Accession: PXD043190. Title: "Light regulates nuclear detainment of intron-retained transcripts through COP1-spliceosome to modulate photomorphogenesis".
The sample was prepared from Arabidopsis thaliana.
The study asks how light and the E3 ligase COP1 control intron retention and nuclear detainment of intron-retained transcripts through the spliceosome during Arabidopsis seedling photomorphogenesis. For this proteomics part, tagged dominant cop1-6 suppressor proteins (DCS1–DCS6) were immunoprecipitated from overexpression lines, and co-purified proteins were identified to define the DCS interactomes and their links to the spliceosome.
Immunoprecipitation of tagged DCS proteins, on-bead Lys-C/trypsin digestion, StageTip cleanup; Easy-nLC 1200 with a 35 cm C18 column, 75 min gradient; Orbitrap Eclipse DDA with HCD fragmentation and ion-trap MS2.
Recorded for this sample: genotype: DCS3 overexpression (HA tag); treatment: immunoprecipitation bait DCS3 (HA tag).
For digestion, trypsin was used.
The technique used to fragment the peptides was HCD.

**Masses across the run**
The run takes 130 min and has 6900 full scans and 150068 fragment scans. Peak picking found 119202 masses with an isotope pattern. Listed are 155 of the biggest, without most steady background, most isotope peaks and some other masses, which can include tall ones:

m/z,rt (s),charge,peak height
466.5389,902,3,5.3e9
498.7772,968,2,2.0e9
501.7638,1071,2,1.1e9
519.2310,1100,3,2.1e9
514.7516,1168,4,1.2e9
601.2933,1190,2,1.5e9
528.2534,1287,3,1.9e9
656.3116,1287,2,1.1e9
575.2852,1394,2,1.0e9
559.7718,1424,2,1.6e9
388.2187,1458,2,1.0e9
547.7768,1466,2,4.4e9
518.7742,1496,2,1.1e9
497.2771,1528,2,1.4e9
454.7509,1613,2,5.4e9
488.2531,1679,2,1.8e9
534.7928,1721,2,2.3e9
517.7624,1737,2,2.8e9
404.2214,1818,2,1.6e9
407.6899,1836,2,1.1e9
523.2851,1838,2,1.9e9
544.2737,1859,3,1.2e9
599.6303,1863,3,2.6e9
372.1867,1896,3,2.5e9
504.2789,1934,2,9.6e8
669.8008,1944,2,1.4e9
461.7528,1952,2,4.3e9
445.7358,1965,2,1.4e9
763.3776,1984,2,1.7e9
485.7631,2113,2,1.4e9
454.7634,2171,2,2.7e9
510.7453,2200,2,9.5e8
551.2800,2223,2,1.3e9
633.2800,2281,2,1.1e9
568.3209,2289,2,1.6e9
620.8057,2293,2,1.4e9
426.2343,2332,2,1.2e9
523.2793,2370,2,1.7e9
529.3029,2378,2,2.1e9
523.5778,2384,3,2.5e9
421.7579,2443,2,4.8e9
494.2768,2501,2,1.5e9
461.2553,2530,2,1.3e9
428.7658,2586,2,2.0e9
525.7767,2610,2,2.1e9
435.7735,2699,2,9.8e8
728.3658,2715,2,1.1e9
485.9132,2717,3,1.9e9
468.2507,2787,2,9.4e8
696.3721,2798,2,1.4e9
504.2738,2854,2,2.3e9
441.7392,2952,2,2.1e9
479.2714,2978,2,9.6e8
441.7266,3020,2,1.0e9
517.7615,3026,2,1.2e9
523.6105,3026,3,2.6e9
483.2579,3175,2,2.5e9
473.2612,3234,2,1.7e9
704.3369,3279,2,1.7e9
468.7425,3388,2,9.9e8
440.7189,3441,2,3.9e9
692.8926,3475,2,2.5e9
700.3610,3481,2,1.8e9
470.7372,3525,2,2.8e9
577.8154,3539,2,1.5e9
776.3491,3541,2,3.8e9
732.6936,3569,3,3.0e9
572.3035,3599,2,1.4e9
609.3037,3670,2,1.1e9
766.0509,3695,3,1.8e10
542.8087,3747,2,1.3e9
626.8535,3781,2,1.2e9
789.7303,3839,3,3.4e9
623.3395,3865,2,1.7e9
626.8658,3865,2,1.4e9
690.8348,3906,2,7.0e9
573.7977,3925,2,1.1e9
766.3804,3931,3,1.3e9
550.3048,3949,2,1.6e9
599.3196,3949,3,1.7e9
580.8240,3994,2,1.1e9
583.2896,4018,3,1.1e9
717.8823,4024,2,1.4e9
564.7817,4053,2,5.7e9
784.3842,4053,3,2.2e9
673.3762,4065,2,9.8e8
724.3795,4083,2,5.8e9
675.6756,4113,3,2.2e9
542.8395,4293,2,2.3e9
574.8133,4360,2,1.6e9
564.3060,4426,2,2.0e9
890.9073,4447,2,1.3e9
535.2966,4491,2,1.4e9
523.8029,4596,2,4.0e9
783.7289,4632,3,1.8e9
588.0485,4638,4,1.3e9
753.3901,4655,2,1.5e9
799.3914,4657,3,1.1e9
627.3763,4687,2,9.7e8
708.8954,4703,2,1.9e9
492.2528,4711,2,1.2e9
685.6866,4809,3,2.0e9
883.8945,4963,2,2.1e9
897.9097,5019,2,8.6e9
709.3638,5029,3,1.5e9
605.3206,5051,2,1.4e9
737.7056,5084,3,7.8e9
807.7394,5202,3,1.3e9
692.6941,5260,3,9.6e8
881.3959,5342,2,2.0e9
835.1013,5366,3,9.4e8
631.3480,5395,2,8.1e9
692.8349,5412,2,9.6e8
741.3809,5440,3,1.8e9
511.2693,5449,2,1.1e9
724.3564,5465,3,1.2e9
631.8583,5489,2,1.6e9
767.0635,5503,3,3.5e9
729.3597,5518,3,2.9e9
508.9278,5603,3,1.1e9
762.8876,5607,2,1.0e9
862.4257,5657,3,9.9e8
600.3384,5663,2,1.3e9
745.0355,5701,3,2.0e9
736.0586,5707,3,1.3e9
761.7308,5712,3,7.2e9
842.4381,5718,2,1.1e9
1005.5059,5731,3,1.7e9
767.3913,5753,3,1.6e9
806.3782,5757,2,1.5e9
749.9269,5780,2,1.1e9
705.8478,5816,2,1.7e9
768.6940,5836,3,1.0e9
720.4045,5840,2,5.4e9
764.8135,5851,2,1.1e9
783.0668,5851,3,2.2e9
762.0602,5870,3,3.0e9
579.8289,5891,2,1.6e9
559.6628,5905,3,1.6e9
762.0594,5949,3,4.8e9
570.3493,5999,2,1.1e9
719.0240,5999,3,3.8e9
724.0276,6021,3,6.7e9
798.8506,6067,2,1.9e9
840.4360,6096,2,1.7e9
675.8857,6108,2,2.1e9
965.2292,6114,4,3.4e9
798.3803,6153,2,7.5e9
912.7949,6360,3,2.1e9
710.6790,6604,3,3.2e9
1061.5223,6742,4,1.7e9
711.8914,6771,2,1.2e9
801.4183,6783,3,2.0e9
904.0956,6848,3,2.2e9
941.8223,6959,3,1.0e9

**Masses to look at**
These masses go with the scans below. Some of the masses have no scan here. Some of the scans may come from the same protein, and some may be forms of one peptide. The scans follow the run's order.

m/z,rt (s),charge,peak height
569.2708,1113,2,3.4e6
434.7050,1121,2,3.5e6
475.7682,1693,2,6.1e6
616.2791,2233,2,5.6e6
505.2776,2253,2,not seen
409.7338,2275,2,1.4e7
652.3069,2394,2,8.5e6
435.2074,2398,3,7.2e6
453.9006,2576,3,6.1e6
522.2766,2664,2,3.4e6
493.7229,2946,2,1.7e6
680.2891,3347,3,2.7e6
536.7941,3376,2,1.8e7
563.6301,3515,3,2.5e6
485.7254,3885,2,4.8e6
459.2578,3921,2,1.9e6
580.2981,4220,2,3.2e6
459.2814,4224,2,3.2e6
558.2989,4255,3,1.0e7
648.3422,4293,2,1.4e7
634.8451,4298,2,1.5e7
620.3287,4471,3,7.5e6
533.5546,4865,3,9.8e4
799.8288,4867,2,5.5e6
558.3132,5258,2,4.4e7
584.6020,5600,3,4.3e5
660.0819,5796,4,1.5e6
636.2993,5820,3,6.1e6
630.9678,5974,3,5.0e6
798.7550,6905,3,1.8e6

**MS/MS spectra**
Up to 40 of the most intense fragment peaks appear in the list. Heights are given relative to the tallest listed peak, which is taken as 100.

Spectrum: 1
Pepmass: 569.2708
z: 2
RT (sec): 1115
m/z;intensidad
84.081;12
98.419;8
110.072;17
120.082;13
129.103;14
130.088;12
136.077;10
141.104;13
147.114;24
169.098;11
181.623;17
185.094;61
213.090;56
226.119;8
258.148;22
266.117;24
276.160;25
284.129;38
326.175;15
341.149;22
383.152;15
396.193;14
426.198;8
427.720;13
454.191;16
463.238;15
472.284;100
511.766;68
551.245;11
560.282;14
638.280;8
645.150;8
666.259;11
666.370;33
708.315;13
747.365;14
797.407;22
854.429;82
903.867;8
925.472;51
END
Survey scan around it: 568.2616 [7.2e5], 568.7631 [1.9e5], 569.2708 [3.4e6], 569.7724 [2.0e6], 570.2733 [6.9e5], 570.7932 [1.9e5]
Rank 1: DPAGMGHPVEK [almost certain, 99%]
Marked peaks:
147.114	y1
276.160	y2
472.284	y4
666.370	y6
797.407	y7
854.429	y8
427.720	y8++
925.472	y9
463.238	y9++
511.766	y10++
213.090	b2
284.129	b3
341.149	b4
129.103	y1-H2O
130.088	y1-NH3
258.148	y2-H2O
266.117	b3-H2O
185.094	a2
560.282	p-H2O++
141.104	internal PA-CO
169.098	internal PA
326.175	internal PVE
551.245	internal PAGMGH
84.081	imm K-NH3
110.072	imm H

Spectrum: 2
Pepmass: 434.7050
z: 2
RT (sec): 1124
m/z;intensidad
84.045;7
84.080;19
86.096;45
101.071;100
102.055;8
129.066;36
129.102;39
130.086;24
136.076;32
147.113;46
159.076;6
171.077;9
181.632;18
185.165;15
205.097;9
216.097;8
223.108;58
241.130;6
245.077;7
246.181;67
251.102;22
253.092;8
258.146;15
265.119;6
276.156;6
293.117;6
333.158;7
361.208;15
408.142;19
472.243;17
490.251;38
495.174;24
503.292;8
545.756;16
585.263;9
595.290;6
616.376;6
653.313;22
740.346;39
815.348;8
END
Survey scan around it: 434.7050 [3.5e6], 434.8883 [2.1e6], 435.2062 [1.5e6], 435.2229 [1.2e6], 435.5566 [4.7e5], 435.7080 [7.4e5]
Rank 1: GASYEDVK [almost certain, 99%]
Marked peaks:
147.113	y1
246.181	y2
361.208	y3
490.251	y4
653.313	y5
740.346	y6
129.066	b2
216.097	b3
129.102	y1-H2O
130.086	y1-NH3
472.243	y4-H2O
101.071	a2
159.076	internal AS
223.108	internal SY-CO
245.077	internal ED
251.102	internal SY
408.142	internal YED
495.174	internal SYED
84.045	imm E-H2O
84.080	imm K-NH3
102.055	imm E
136.076	imm Y

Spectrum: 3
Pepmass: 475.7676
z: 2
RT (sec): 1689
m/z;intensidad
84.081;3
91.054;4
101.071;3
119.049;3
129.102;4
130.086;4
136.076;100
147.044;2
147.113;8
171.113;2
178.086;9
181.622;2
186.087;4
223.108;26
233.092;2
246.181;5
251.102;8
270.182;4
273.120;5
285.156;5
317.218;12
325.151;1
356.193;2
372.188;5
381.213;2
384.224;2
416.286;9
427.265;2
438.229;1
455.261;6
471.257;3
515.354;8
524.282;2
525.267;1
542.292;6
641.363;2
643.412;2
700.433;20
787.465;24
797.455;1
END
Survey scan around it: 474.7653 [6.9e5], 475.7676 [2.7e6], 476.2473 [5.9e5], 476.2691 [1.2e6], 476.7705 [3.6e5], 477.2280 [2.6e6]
Rank 1: YSGQVVAVK [almost certain, 99%]
Marked peaks:
147.113	y1
246.181	y2
317.218	y3
416.286	y4
515.354	y5
643.412	y6
700.433	y7
787.465	y8
251.102	b2
129.102	y1-H2O
130.086	y1-NH3
233.092	b2-H2O
223.108	a2
171.113	internal VA
186.087	internal GQ
270.182	internal VVA
273.120	internal SGQ
285.156	internal GQV
372.188	internal SGQV
384.224	internal GQVV
84.081	imm K-NH3
101.071	imm Q
136.076	imm Y

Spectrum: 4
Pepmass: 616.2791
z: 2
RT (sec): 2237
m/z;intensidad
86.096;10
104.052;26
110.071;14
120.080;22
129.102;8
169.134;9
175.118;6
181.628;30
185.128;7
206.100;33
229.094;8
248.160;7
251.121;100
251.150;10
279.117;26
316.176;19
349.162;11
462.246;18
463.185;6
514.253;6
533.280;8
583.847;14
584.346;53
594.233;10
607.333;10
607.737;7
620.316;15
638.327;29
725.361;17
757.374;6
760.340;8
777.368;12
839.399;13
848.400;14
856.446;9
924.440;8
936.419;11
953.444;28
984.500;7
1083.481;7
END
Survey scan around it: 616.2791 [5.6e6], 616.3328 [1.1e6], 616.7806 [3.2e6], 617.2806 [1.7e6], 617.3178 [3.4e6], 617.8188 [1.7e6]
Rank 1: MFNNSPNHLAS [highly likely, 85%] / anything else [less likely, 15%]
Marked peaks:
638.327	y6
725.361	y7
839.399	y8
953.444	y9
279.117	b2
594.233	b5
620.316	y6-H2O
936.419	y9-NH3
1083.481	y10-NH3
463.185	b8-NH3++
251.121	a2
185.128	internal LA
229.094	internal NN
251.150	internal HL
349.162	internal PNH
462.246	internal PNHL
533.280	internal PNHLA
86.096	imm L/I
104.052	imm M
110.071	imm H
120.080	imm F

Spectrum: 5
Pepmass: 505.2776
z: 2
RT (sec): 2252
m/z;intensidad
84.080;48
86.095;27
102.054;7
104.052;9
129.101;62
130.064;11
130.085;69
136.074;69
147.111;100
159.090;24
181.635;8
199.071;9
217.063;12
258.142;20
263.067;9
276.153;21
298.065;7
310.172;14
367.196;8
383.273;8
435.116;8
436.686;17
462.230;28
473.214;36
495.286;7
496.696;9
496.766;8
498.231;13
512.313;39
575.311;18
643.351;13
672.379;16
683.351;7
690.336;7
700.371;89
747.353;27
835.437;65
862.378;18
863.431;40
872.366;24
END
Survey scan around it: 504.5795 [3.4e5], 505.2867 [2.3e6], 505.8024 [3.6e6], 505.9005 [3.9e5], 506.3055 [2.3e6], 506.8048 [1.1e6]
Rank 1: RLLEMGYK [almost certain, 98%]
Marked peaks:
147.111	y1
310.172	y2
367.196	y3
498.231	y4
383.273	b3
512.313	b4
643.351	b5
700.371	b6
863.431	b7
129.101	y1-H2O
130.085	y1-NH3
495.286	b4-NH3
683.351	b6-NH3
672.379	a6
835.437	a7
84.080	imm K-NH3
86.095	imm L/I
102.054	imm E
104.052	imm M
136.074	imm Y

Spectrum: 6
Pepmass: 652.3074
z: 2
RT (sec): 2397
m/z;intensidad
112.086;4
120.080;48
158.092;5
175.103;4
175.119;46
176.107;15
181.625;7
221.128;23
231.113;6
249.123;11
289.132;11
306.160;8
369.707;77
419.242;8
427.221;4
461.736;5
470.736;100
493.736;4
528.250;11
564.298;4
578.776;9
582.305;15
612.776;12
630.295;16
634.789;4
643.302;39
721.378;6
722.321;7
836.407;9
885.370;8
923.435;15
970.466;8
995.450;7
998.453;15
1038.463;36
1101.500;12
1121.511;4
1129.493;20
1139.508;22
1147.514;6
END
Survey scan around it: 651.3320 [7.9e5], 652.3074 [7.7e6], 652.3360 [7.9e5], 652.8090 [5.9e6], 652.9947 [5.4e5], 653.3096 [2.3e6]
Rank 1: FTDSDRYIMR [almost certain, 99%]
Marked peaks:
175.119	y1
306.160	y2
419.242	y3
582.305	y4
369.707	y5++
427.221	y6++
470.736	y7++
528.250	y8++
578.776	y9++
249.123	b2
885.370	b7
998.453	b8
1129.493	b9
158.092	y1-NH3
289.132	y2-NH3
564.298	y4-H2O
721.378	y5-NH3
836.407	y6-NH3
923.435	y7-NH3
461.736	y7-H2O++
1038.463	y8-NH3
1139.508	y9-NH3
231.113	b2-H2O
221.128	a2
970.466	a8
1101.500	a9
643.302	p-H2O++
112.086	imm R-NH3
120.080	imm F

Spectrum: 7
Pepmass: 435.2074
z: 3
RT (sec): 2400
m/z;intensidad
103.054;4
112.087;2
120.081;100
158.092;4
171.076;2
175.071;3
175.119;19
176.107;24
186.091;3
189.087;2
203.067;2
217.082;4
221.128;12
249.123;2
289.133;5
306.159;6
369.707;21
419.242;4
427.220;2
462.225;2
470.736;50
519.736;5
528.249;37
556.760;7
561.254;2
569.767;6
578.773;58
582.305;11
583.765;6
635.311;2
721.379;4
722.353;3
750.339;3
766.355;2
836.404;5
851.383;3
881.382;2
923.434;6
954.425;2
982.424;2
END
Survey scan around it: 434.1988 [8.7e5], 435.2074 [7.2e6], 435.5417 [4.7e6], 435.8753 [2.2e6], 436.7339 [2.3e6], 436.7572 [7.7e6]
Same neutral mass as scan 6, in a different charge state and at about the same time. Recurring here: that scan's y2, y3, y4, y5++, y6++, y7++, y8++ and y9++.
Rank 1: FTDSDRYIMR [almost certain, 99%]
Marked peaks:
175.119	y1
306.159	y2
419.242	y3
582.305	y4
369.707	y5++
427.220	y6++
470.736	y7++
528.249	y8++
578.773	y9++
249.123	b2
158.092	y1-NH3
289.133	y2-NH3
721.379	y5-NH3
836.404	y6-NH3
923.434	y7-NH3
462.225	y7-NH3++
519.736	y8-NH3++
569.767	y9-H2O++
221.128	a2
175.071	internal DS-CO
189.087	internal TD-CO
203.067	internal DS
217.082	internal TD
112.087	imm R-NH3
120.081	imm F

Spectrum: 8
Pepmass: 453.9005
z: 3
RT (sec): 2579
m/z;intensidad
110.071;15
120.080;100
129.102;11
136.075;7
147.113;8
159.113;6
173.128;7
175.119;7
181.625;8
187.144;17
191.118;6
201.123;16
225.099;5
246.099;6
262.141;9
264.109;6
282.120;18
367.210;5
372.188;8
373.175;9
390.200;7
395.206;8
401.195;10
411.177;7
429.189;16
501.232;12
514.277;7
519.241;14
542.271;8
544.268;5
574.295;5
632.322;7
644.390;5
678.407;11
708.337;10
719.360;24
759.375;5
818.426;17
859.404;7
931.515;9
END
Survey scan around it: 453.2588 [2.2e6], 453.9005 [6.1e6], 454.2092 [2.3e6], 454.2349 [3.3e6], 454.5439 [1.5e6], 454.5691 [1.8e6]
Rank 1: FGSHIVSIEQDK [almost certain, 99%]
Marked peaks:
147.113	y1
262.141	y2
390.200	y3
519.241	y4
632.322	y5
719.360	y6
818.426	y7
931.515	y8
429.189	b4
542.271	b5
129.102	y1-H2O
372.188	y3-H2O
373.175	y3-NH3
501.232	y4-H2O
411.177	b4-H2O
401.195	a4
514.277	a5
173.128	internal SI-CO
201.123	internal SI
225.099	internal SH
264.109	internal GSH-H2O
282.120	internal GSH
395.206	internal GSHI
110.071	imm H
120.080	imm F

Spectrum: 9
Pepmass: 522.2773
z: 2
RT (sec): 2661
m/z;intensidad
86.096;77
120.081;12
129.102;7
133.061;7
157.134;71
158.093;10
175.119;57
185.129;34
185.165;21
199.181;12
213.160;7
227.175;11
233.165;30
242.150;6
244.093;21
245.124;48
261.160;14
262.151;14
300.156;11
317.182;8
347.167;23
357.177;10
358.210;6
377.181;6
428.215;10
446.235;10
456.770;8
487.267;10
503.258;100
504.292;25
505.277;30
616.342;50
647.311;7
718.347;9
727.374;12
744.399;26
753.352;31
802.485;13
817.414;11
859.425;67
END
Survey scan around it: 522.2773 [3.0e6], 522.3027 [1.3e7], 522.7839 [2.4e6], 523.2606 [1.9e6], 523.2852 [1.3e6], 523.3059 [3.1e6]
Rank 1: ALDQLGVGDR [almost certain, 99%]
Marked peaks:
175.119	y1
347.167	y3
446.235	y4
503.258	y5
616.342	y6
744.399	y7
859.425	y8
185.129	b2
300.156	b3
428.215	b4
158.093	y1-NH3
727.374	y7-NH3
157.134	a2
242.150	internal QL
244.093	internal DQ
357.177	internal LDQ
86.096	imm L/I

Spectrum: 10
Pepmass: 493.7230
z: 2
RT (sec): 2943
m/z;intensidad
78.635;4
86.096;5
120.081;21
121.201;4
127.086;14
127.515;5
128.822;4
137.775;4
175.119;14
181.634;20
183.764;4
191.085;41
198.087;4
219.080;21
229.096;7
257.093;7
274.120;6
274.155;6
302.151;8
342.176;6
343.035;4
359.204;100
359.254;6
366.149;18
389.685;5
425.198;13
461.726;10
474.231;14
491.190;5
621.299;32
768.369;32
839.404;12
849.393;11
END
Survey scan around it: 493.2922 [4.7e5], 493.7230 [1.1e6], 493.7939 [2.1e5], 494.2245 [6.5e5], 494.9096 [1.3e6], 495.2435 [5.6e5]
Rank 1: M[Oxidation]AFFDPSR [almost certain, 99%]
Marked peaks:
175.119	y1
359.204	y3
474.231	y4
621.299	y5
768.369	y6
839.404	y7
219.080	b2
366.149	b3
342.176	y3-NH3
302.151	y5-H2O++
191.085	a2
461.726	p-CH4SO++
120.081	imm F

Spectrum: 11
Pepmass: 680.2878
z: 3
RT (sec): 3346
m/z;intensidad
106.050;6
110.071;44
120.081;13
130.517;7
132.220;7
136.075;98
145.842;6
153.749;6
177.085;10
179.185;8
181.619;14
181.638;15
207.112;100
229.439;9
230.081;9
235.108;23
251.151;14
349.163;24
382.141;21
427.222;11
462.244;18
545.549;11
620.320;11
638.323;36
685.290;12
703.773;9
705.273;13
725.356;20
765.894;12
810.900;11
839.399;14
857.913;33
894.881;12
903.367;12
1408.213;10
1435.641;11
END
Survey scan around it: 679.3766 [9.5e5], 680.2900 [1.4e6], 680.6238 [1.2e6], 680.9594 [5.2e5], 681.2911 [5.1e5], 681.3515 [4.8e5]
Against scan 4, the neutral mass is about 807.30 Da heavier. Recurring here: that scan's y6, y7 and y8.
Rank 1: AYM[Oxidation]WHSM[Oxidation]FNNSPNHLAS [almost certain, 98%]
Marked peaks:
106.050	y1
177.085	y2
427.222	y4
638.323	y6
725.356	y7
839.399	y8
235.108	b2
382.141	b3
705.273	b5
620.320	y6-H2O
207.112	a2
251.151	internal HL
349.163	internal PNH
462.244	internal PNHL
110.071	imm H
120.081	imm F
136.075	imm Y

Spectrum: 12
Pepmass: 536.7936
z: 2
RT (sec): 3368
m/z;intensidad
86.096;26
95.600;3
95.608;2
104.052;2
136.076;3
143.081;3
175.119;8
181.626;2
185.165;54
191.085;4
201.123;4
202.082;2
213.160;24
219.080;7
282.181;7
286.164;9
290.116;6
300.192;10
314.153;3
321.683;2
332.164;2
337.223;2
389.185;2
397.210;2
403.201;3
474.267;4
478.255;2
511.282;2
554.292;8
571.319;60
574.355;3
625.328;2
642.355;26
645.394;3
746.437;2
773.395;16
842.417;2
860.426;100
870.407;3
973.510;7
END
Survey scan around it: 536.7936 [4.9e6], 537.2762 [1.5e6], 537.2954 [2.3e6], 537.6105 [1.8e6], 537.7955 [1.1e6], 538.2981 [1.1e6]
Rank 1: VLSMAPGLER [almost certain, 99%]
Marked peaks:
175.119	y1
474.267	y4
571.319	y5
286.164	y5++
642.355	y6
321.683	y6++
773.395	y7
860.426	y8
973.510	y9
213.160	b2
300.192	b3
554.292	y5-NH3
625.328	y6-NH3
842.417	y8-H2O
478.255	y9-H2O++
282.181	b3-H2O
185.165	a2
191.085	internal SM-CO
201.123	internal LS
219.080	internal SM
290.116	internal SMA
314.153	internal LSM-H2O
332.164	internal LSM
397.210	internal PGLE
403.201	internal LSMA
86.096	imm L/I
104.052	imm M

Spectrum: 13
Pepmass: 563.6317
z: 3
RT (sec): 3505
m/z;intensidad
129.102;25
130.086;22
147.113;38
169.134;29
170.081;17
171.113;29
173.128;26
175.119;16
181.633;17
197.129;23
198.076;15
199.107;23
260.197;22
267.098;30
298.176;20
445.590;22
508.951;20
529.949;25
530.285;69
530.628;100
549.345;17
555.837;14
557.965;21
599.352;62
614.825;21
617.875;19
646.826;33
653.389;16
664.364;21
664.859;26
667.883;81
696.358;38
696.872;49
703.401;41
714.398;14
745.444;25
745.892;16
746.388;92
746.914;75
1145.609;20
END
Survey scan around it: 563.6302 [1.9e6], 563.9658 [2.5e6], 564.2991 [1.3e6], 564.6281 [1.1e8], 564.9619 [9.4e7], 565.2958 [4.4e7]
Rank 1: TPVVM[Oxidation]GDEVDKEILK [almost certain, 99%]
Marked peaks:
147.113	y1
260.197	y2
745.444	y6
1145.609	y10
646.826	y11++
696.358	y12++
745.892	y13++
529.949	y14+++
199.107	b2
298.176	b3
129.102	y1-H2O
130.086	y1-NH3
614.825	y11-CH4SO++
171.113	a2

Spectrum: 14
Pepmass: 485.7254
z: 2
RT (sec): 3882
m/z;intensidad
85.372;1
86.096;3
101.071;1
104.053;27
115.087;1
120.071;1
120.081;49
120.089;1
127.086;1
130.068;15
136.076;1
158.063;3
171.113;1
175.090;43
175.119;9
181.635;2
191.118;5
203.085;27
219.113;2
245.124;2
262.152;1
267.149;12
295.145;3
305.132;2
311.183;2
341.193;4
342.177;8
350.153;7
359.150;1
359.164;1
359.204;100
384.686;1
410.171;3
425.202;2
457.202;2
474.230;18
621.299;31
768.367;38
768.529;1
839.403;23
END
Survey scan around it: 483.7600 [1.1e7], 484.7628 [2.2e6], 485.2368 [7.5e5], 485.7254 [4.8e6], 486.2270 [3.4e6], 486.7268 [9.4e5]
Relative to scan 10, this peptide measures about 16.00 Da lighter. The peaks in common include that scan's y1, y3, y4, y5, y6 and y7. Shifted by that mass: scan 10's b2 to 203.085, b3 to 350.153.
Rank 1: MAFFDPSR [almost certain, 99%]
Marked peaks:
175.119	y1
262.152	y2
359.204	y3
474.230	y4
621.299	y5
768.367	y6
384.686	y6++
839.403	y7
203.085	b2
350.153	b3
245.124	y2-NH3
341.193	y3-H2O
342.177	y3-NH3
457.202	y4-NH3
175.090	a2
191.118	internal AF-CO
219.113	internal AF
267.149	internal FF-CO
295.145	internal FF
410.171	internal FFD
104.053	imm M
120.081	imm F

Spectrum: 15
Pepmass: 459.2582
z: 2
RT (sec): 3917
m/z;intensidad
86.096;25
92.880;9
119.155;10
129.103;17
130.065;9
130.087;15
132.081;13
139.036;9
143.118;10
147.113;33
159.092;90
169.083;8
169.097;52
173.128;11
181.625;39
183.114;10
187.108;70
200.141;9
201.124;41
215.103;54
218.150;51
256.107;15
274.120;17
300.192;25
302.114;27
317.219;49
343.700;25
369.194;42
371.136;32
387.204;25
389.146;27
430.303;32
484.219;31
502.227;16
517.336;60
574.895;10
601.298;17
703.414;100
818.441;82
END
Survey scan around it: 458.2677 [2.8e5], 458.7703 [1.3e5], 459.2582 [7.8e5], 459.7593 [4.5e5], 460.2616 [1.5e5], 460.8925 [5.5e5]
Rank 1: VDWSLVAK [almost certain, 99%]
Marked peaks:
147.113	y1
218.150	y2
317.219	y3
430.303	y4
517.336	y5
703.414	y6
818.441	y7
215.103	b2
601.298	b5
129.103	y1-H2O
130.087	y1-NH3
200.141	y2-H2O
201.124	y2-NH3
300.192	y3-NH3
343.700	y6-NH3++
187.108	a2
256.107	internal WS-H2O
274.120	internal WS
302.114	internal DW
369.194	internal WSL-H2O
371.136	internal DWS-H2O
387.204	internal WSL
389.146	internal DWS
502.227	internal DWSL
86.096	imm L/I
159.092	imm W

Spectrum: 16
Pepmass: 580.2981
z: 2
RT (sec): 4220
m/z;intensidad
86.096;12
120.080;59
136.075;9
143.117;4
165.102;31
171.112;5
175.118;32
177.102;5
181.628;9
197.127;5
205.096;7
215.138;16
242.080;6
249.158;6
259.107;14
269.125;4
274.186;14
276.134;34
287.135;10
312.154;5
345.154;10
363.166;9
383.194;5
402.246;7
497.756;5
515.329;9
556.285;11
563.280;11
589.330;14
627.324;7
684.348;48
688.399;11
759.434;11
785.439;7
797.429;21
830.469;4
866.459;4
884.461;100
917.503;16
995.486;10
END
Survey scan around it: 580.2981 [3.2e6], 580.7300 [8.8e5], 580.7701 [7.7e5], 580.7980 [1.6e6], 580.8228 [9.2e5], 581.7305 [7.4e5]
Rank 1: FQSLGAAFYR [almost certain, 99%]
Marked peaks:
175.118	y1
556.285	y4
627.324	y5
684.348	y6
797.429	y7
884.461	y8
276.134	b2
363.166	b3
995.486	y9-NH3
497.756	y9-H2O++
259.107	b2-NH3
345.154	b3-H2O
143.117	internal LG-CO
171.112	internal LG
86.096	imm L/I
120.080	imm F
136.075	imm Y

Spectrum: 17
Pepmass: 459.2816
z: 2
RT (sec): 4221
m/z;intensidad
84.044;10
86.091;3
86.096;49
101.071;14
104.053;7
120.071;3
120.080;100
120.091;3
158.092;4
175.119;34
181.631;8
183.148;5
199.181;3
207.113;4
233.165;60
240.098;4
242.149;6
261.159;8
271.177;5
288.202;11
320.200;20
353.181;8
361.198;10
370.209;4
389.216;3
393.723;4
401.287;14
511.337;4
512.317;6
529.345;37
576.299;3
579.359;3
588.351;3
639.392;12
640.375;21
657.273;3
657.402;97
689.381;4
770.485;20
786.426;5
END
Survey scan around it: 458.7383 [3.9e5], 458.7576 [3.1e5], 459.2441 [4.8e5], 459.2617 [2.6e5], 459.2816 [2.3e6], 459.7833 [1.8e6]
Rank 1: FLQQLLR [almost certain, 99%]
Marked peaks:
175.119	y1
288.202	y2
401.287	y3
529.345	y4
657.402	y5
770.485	y6
261.159	b2
389.216	b3
158.092	y1-NH3
271.177	y2-NH3
511.337	y4-H2O
512.317	y4-NH3
640.375	y5-NH3
233.165	a2
242.149	internal LQ
370.209	internal LQQ
84.044	imm Q-NH3
86.096	imm L/I
101.071	imm Q
120.080	imm F

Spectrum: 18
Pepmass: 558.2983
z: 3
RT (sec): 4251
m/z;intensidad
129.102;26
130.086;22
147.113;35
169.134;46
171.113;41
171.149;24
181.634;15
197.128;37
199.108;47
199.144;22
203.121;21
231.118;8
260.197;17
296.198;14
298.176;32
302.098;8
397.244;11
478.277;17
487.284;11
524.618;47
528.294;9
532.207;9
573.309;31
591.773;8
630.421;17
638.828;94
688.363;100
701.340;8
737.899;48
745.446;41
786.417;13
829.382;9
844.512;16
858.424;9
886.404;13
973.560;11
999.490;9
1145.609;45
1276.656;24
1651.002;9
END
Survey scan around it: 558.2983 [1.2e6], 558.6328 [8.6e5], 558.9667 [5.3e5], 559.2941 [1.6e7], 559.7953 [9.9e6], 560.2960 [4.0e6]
Relative to scan 13, the neutral mass is about 16.00 Da lighter. Recurring here: scan 13's b2, b3, y1, y2, y6 and y10. Shifted by that mass, divided by the ion's charge: that scan's y11++ to 638.828, y12++ to 688.363, y13++ to 737.899, y14+++ to 524.618.
Rank 1: TPVVMGDEVDKEILK [almost certain, 99%]
Marked peaks:
147.113	y1
260.197	y2
630.421	y5
745.446	y6
844.512	y7
973.560	y8
487.284	y8++
1145.609	y10
573.309	y10++
1276.656	y11
638.828	y11++
688.363	y12++
737.899	y13++
786.417	y14++
524.618	y14+++
199.108	b2
298.176	b3
397.244	b4
528.294	b5
829.382	b8
129.102	y1-H2O
130.086	y1-NH3
478.277	y8-H2O++
171.113	a2
169.134	internal PV-CO
171.149	internal VV-CO
197.128	internal PV
199.144	internal VV
203.121	internal VM-CO
231.118	internal VM
296.198	internal PVV
302.098	internal GDE

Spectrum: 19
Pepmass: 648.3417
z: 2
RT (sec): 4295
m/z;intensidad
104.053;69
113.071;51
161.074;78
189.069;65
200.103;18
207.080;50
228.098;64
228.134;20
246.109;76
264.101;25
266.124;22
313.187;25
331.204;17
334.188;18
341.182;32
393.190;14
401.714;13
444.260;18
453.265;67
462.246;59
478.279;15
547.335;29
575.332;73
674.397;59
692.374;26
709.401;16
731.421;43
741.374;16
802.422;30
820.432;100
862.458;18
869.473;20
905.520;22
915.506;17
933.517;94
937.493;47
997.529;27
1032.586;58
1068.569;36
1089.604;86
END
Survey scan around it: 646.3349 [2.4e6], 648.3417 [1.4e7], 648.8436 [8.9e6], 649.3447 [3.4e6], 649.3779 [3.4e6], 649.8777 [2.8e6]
Rank 1: not identified

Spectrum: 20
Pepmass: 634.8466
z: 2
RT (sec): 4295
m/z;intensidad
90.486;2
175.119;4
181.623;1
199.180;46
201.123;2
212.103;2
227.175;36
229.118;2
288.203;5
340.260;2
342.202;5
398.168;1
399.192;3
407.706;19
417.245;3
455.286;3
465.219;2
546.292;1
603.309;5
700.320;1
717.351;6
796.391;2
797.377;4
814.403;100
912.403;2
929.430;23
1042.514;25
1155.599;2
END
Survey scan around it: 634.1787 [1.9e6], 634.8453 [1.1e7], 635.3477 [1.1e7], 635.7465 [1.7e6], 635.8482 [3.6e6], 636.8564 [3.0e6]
Rank 1: LLLDPNGEELR [almost certain, 99%]
Marked peaks:
175.119	y1
288.203	y2
417.245	y3
546.292	y4
603.309	y5
717.351	y6
814.403	y7
407.706	y7++
929.430	y8
465.219	y8++
1042.514	y9
1155.599	y10
227.175	b2
340.260	b3
455.286	b4
700.320	y6-NH3
796.391	y7-H2O
797.377	y7-NH3
399.192	y7-NH3++
912.403	y8-NH3
199.180	a2
201.123	internal LD-CO
212.103	internal PN
229.118	internal LD
342.202	internal LLD
398.168	internal PNGE

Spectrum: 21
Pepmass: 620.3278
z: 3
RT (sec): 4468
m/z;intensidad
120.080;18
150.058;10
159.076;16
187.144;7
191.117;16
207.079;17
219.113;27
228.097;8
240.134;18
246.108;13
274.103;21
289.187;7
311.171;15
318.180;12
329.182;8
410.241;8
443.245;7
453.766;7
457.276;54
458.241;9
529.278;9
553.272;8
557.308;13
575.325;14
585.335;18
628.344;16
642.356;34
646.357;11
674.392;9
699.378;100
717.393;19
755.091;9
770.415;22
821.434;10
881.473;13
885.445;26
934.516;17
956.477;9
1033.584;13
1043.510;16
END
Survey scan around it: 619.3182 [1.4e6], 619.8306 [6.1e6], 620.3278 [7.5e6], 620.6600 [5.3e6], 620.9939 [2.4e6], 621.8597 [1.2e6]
Rank 1: FAVASVAAVSADAGGGAPAAAK [almost certain, 99%]
Marked peaks:
289.187	y3
457.276	y5
585.335	y7
642.356	y8
699.378	y9
770.415	y10
885.445	y11
956.477	y12
1043.510	y13
219.113	b2
318.180	b3
646.357	b7
717.393	b8
458.241	b5-H2O
557.308	b6-H2O
628.344	b7-H2O
191.117	a2
159.076	internal AS
240.134	internal APA
274.103	internal SAD
311.171	internal APAA
329.182	internal AVAS
120.080	imm F

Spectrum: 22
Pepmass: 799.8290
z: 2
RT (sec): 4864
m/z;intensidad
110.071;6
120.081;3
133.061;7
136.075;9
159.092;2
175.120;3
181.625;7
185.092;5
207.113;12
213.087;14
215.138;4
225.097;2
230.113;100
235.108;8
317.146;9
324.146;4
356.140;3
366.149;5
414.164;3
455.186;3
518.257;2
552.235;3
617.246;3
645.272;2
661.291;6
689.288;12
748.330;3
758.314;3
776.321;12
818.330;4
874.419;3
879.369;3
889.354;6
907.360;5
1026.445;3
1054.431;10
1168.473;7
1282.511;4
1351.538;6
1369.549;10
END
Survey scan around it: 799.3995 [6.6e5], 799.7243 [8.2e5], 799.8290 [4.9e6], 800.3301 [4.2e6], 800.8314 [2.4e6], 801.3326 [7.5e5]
Rank 1: AYMWHSMFNNSPN [almost certain, 99%]
Marked peaks:
133.061	y1
230.113	y2
317.146	y3
235.108	b2
366.149	b3
689.288	b5
776.321	b6
907.360	b7
1054.431	b8
1168.473	b9
1282.511	b10
1369.549	b11
213.087	y2-NH3
414.164	y4-NH3
758.314	b6-H2O
889.354	b7-H2O
1351.538	b11-H2O
207.113	a2
661.291	a5
748.330	a6
879.369	a7
185.092	internal SP
225.097	internal HS
324.146	internal WH
356.140	internal HSM
455.186	internal MWH
110.071	imm H
120.081	imm F
136.075	imm Y
159.092	imm W

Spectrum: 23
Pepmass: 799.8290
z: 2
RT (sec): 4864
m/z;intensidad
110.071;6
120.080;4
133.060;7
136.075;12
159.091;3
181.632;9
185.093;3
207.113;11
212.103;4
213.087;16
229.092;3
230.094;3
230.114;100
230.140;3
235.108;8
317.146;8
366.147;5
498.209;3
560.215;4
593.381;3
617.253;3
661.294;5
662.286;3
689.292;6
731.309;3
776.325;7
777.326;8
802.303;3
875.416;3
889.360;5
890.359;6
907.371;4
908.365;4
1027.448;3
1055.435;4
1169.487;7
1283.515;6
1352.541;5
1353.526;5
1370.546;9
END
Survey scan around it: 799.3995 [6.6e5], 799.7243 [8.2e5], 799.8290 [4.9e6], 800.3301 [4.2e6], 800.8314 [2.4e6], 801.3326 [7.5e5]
Same precursor as scan 22 and at about the same time. Shared peaks include that scan's b2, b3, b5, b6, b7, y1, y2 and y3.
Rank 1: AYMWHSMFNNSPN [almost certain, 99%]
Marked peaks:
133.060	y1
230.114	y2
317.146	y3
617.253	y10++
235.108	b2
366.147	b3
689.292	b5
776.325	b6
907.371	b7
212.103	y2-H2O
213.087	y2-NH3
889.360	b7-H2O
1352.541	b11-NH3
207.113	a2
661.294	a5
185.093	internal SP
229.092	internal NN
110.071	imm H
120.080	imm F
136.075	imm Y
159.091	imm W
890.359	b7-H2O isotope

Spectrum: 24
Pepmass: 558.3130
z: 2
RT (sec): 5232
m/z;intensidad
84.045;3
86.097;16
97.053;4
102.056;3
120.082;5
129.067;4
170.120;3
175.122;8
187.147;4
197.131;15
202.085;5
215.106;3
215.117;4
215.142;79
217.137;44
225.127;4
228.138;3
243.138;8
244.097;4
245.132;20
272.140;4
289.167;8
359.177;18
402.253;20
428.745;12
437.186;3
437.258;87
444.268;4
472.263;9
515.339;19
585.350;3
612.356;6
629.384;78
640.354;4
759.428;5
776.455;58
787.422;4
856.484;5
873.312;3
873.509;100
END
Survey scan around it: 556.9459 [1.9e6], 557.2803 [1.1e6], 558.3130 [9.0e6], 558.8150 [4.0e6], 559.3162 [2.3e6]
Rank 1: EIPFNLINR [almost certain, 99%]
Marked peaks:
175.122	y1
289.167	y2
402.253	y3
515.339	y4
629.384	y5
776.455	y6
873.509	y7
437.258	y7++
243.138	b2
272.140	y2-NH3
612.356	y5-NH3
759.428	y6-NH3
856.484	y7-NH3
428.745	y7-NH3++
225.127	b2-H2O
102.056	a1
215.142	a2
217.137	internal PF-CO
228.138	internal NL
245.132	internal PF
359.177	internal PFN
472.263	internal IPFN
585.350	internal PFNLI
84.045	imm E-H2O
86.097	imm L/I
120.082	imm F

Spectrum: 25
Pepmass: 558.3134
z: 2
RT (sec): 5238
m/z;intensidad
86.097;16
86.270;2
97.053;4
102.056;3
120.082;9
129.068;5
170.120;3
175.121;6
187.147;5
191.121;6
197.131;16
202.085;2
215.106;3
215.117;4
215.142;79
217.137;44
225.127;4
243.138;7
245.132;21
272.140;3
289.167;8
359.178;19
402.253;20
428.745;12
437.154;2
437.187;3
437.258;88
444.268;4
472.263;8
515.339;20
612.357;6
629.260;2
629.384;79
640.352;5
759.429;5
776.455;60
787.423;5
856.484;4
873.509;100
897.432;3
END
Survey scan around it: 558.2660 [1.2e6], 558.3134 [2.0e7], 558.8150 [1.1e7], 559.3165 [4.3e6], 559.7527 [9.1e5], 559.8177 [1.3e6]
Same precursor as scan 24 and at about the same time. Recurring here: scan 24's y1, y2, y3, y4, y5, y6, y7 and y7++.
Rank 1: EIPFNLINR [almost certain, 99%]
Marked peaks:
175.121	y1
289.167	y2
402.253	y3
515.339	y4
629.384	y5
776.455	y6
873.509	y7
437.258	y7++
243.138	b2
272.140	y2-NH3
612.357	y5-NH3
759.429	y6-NH3
856.484	y7-NH3
428.745	y7-NH3++
225.127	b2-H2O
102.056	a1
215.142	a2
217.137	internal PF-CO
245.132	internal PF
359.178	internal PFN
472.263	internal IPFN
86.097	imm L/I
120.082	imm F

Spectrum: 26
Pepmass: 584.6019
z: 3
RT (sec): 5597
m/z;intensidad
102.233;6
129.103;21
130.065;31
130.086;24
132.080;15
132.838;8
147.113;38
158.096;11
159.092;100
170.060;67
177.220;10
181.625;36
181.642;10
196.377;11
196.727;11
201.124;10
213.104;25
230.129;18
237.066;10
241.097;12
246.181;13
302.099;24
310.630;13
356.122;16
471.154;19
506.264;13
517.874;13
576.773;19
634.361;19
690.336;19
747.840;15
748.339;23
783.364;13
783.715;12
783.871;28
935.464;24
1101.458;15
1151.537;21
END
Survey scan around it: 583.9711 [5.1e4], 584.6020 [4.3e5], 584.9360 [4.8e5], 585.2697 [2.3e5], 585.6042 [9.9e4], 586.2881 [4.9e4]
Rank 1: WADDLSEDWKEMVK [almost certain, 99%]
Marked peaks:
147.113	y1
246.181	y2
506.264	y4
634.361	y5
935.464	y7
1151.537	y9
690.336	y11++
747.840	y12++
783.364	y13++
129.103	y1-H2O
130.086	y1-NH3
230.129	a2
201.124	internal LS
302.099	internal ADD
159.092	imm W
748.339	y12++ isotope

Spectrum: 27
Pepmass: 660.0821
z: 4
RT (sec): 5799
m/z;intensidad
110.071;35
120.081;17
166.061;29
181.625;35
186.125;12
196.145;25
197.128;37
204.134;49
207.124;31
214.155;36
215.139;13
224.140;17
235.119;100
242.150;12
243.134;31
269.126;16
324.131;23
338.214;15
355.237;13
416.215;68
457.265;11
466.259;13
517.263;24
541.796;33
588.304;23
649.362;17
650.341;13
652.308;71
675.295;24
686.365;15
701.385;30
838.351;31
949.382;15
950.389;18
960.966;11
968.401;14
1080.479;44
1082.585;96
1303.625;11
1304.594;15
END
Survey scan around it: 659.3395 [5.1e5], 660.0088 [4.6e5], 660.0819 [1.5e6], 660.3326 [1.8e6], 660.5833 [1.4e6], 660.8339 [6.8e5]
Rank 1: QLLEYGFFHADPHPGNLLATPDGK [highly likely, 90%]
Marked peaks:
204.134	y2
416.215	y4
517.263	y5
588.304	y6
701.385	y7
1082.585	y11
541.796	y11++
242.150	b2
355.237	b3
186.125	y2-H2O
650.341	y13-NH3++
224.140	b2-H2O
1303.625	b11-H2O
1304.594	b11-NH3
652.308	b11-H2O++
214.155	a2
207.124	internal PH-CO
215.139	internal LE-CO
235.119	internal PH
243.134	internal LE
269.126	internal PGN
324.131	internal HAD
110.071	imm H
120.081	imm F

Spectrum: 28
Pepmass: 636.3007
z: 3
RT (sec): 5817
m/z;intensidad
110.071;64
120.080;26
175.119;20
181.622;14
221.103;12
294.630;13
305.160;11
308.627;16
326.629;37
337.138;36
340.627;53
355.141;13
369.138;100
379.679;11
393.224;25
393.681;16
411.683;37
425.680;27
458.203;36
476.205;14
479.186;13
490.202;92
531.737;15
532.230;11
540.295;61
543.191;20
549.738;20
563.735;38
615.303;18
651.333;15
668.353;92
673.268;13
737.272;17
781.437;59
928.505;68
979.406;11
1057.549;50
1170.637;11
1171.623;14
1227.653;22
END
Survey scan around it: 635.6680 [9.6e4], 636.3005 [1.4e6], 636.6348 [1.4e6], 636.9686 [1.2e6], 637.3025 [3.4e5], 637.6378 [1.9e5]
Rank 1: HM[Oxidation]EEHGLEFLQFAFR [almost certain, 99%]
Marked peaks:
175.119	y1
393.224	y3
540.295	y4
668.353	y5
781.437	y6
928.505	y7
1057.549	y8
1170.637	y9
1227.653	y10
543.191	b4
340.627	b5++
737.272	b6
369.138	b6++
425.680	b7++
490.202	b8++
563.735	b9++
305.160	y2-NH3
651.333	y5-NH3
221.103	b2-CH4SO
479.186	b4-CH4SO
673.268	b6-CH4SO
110.071	imm H
120.080	imm F

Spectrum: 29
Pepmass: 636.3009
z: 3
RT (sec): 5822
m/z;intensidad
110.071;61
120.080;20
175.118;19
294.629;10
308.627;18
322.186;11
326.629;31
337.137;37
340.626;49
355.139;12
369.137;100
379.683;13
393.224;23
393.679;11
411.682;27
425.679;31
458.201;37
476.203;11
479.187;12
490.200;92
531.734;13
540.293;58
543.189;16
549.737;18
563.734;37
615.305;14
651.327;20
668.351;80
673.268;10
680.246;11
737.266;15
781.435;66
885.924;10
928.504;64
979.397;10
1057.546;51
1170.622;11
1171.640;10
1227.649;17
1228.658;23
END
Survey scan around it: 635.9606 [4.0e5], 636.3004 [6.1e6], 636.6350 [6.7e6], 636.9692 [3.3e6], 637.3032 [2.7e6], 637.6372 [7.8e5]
The same precursor as scan 28 and at about the same time. Shared peaks include scan 28's y3, y4, y5, y6, y7, y8, y9 and y10.
Rank 1: HM[Oxidation]EEHGLEFLQFAFR [almost certain, 99%]
Marked peaks:
175.118	y1
322.186	y2
393.224	y3
540.293	y4
668.351	y5
781.435	y6
928.504	y7
1057.546	y8
1170.622	y9
1227.649	y10
543.189	b4
680.246	b5
340.626	b5++
737.266	b6
369.137	b6++
425.679	b7++
979.397	b8
490.200	b8++
563.734	b9++
651.327	y5-NH3
479.187	b4-CH4SO
673.268	b6-CH4SO
110.071	imm H
120.080	imm F
1228.658	y10 isotope

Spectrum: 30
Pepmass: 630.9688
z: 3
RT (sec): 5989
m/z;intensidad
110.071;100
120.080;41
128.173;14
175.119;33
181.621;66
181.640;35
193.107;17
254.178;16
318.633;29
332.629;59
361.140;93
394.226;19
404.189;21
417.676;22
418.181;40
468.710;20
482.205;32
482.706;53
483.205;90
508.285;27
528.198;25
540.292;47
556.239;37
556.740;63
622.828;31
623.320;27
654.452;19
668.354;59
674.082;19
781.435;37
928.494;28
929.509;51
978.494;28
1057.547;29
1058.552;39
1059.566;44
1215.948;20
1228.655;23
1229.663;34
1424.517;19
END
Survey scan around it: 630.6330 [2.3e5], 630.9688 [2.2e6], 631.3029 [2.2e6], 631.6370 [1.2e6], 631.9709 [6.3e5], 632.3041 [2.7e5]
Against scan 28, this peptide measures about 16.00 Da lighter. The peaks in common include that scan's y1, y4, y5, y6, y7 and y8. Shifted by that mass, divided by the ion's charge: that scan's b5++ to 332.629, b6++ to 361.140, b7++ to 417.676, b8++ to 482.205.
Rank 1: HMEEHGLEFLQFAFR [almost certain, 99%]
Marked peaks:
175.119	y1
540.292	y4
668.354	y5
781.435	y6
928.494	y7
1057.547	y8
332.629	b5++
361.140	b6++
417.676	b7++
482.205	b8++
110.071	imm H
120.080	imm F

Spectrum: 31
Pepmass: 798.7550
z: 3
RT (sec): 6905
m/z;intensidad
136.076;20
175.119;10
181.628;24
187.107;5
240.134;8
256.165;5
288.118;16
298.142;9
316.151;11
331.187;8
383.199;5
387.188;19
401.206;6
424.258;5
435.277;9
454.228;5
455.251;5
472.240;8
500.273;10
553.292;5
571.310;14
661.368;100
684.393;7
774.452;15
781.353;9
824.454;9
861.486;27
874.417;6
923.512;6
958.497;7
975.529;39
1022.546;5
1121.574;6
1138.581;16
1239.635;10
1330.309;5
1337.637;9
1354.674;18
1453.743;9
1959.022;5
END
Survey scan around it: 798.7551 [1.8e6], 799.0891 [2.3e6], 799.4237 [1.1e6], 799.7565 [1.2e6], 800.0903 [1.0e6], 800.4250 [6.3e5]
Rank 1: VSEAIALGTVVDTYNSLPEFLR [almost certain, 99%]
Marked peaks:
175.119	y1
435.277	y3
661.368	y5
331.187	y5++
774.452	y6
861.486	y7
975.529	y8
1138.581	y9
1239.635	y10
1354.674	y11
1453.743	y12
187.107	b2
316.151	b3
387.188	b4
500.273	b5
571.310	b6
684.393	b7
958.497	y8-NH3
1121.574	y9-NH3
1337.637	y11-NH3
298.142	b3-H2O
553.292	b6-H2O
824.454	b9-H2O
923.512	b10-H2O
256.165	internal AIA
288.118	internal SEA
401.206	internal SEAI
136.076	imm Y

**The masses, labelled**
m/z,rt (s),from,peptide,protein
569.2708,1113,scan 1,DPAGMGHPVEK,APS1 (or a close relative)
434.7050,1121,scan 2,GASYEDVK,GAPCP1
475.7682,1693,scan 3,YSGQVVAVK,ABC1K3
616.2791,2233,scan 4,MFNNSPNHLAS,hypothetical protein (A0A178VNP5)
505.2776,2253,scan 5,RLLEMGYK,APS1 (or a close relative)
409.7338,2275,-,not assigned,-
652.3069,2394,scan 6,FTDSDRYIMR,RPS28A
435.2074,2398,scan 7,FTDSDRYIMR,RPS28A
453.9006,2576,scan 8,FGSHIVSIEQDK,MO1
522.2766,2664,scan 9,ALDQLGVGDR,MO1
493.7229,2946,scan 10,M[Oxidation]AFFDPSR,APS1 (or a close relative)
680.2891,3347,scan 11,AYM[Oxidation]WHSM[Oxidation]FNNSPNHLAS,hypothetical protein (A0A178VNP5)
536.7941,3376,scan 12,VLSMAPGLER,APS1 (or a close relative)
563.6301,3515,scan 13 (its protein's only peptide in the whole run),TPVVM[Oxidation]GDEVDKEILK,CCT6B (rests on one peptide)
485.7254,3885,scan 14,MAFFDPSR,APS1 (or a close relative)
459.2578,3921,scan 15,VDWSLVAK,Pleckstrin homology (PH) domain-containing protein (F4JNE2)
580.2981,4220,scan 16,FQSLGAAFYR,RABG3A (or a close relative)
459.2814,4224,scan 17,FLQQLLR,ABC1K3
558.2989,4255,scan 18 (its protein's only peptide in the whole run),TPVVMGDEVDKEILK,CCT6B (rests on one peptide)
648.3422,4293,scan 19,not assigned,-
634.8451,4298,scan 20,LLLDPNGEELR,ABC1K3
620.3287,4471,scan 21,FAVASVAAVSADAGGGAPAAAK,RPP0B
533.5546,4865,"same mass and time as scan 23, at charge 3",AYMWHSMFNNSPN,hypothetical protein (A0A178VNP5)
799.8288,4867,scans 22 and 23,AYMWHSMFNNSPN,hypothetical protein (A0A178VNP5)
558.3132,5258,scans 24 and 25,EIPFNLINR,hypothetical protein (A0A178VNP5)
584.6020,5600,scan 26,WADDLSEDWKEMVK,MO1
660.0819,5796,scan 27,QLLEYGFFHADPHPGNLLATPDGK,ABC1K3
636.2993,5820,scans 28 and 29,HM[Oxidation]EEHGLEFLQFAFR,hypothetical protein (A0A178VNP5)
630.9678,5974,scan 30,HMEEHGLEFLQFAFR,hypothetical protein (A0A178VNP5)
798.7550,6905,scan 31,VSEAIALGTVVDTYNSLPEFLR,ABC1K3

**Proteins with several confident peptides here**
- Scans 1, 5, 10, 12 and 14: 4 peptides of ATP sulfurylase 1, chloroplastic (APS1, Q9LIK9). These scans cover residues 266-273, 351-361, 373-382 and 400-407 of its 463 residues. Each could also come from a close relative.
- Scans 3, 17, 20, 27 and 31: 5 peptides of Protein ACTIVITY OF BC1 COMPLEX KINASE 3, chloroplastic (ABC1K3, Q9MA15). These scans cover residues 237-245, 369-392, 576-586, 596-617 and 695-701 of its 711 residues.
- Scans 4, 11, 22, 23, 24, 25, 28, 29 and 30: 5 peptides of hypothetical protein (At2g30710, A0A178VNP5). These scans cover residues 330-344, 353-361 and 424-440 of its 440 residues.
- Scans 8, 9 and 26: 3 peptides of Monooxygenase 1 (MO1, O81815). These scans cover residues 54-63, 118-129 and 239-252 of its 397 residues.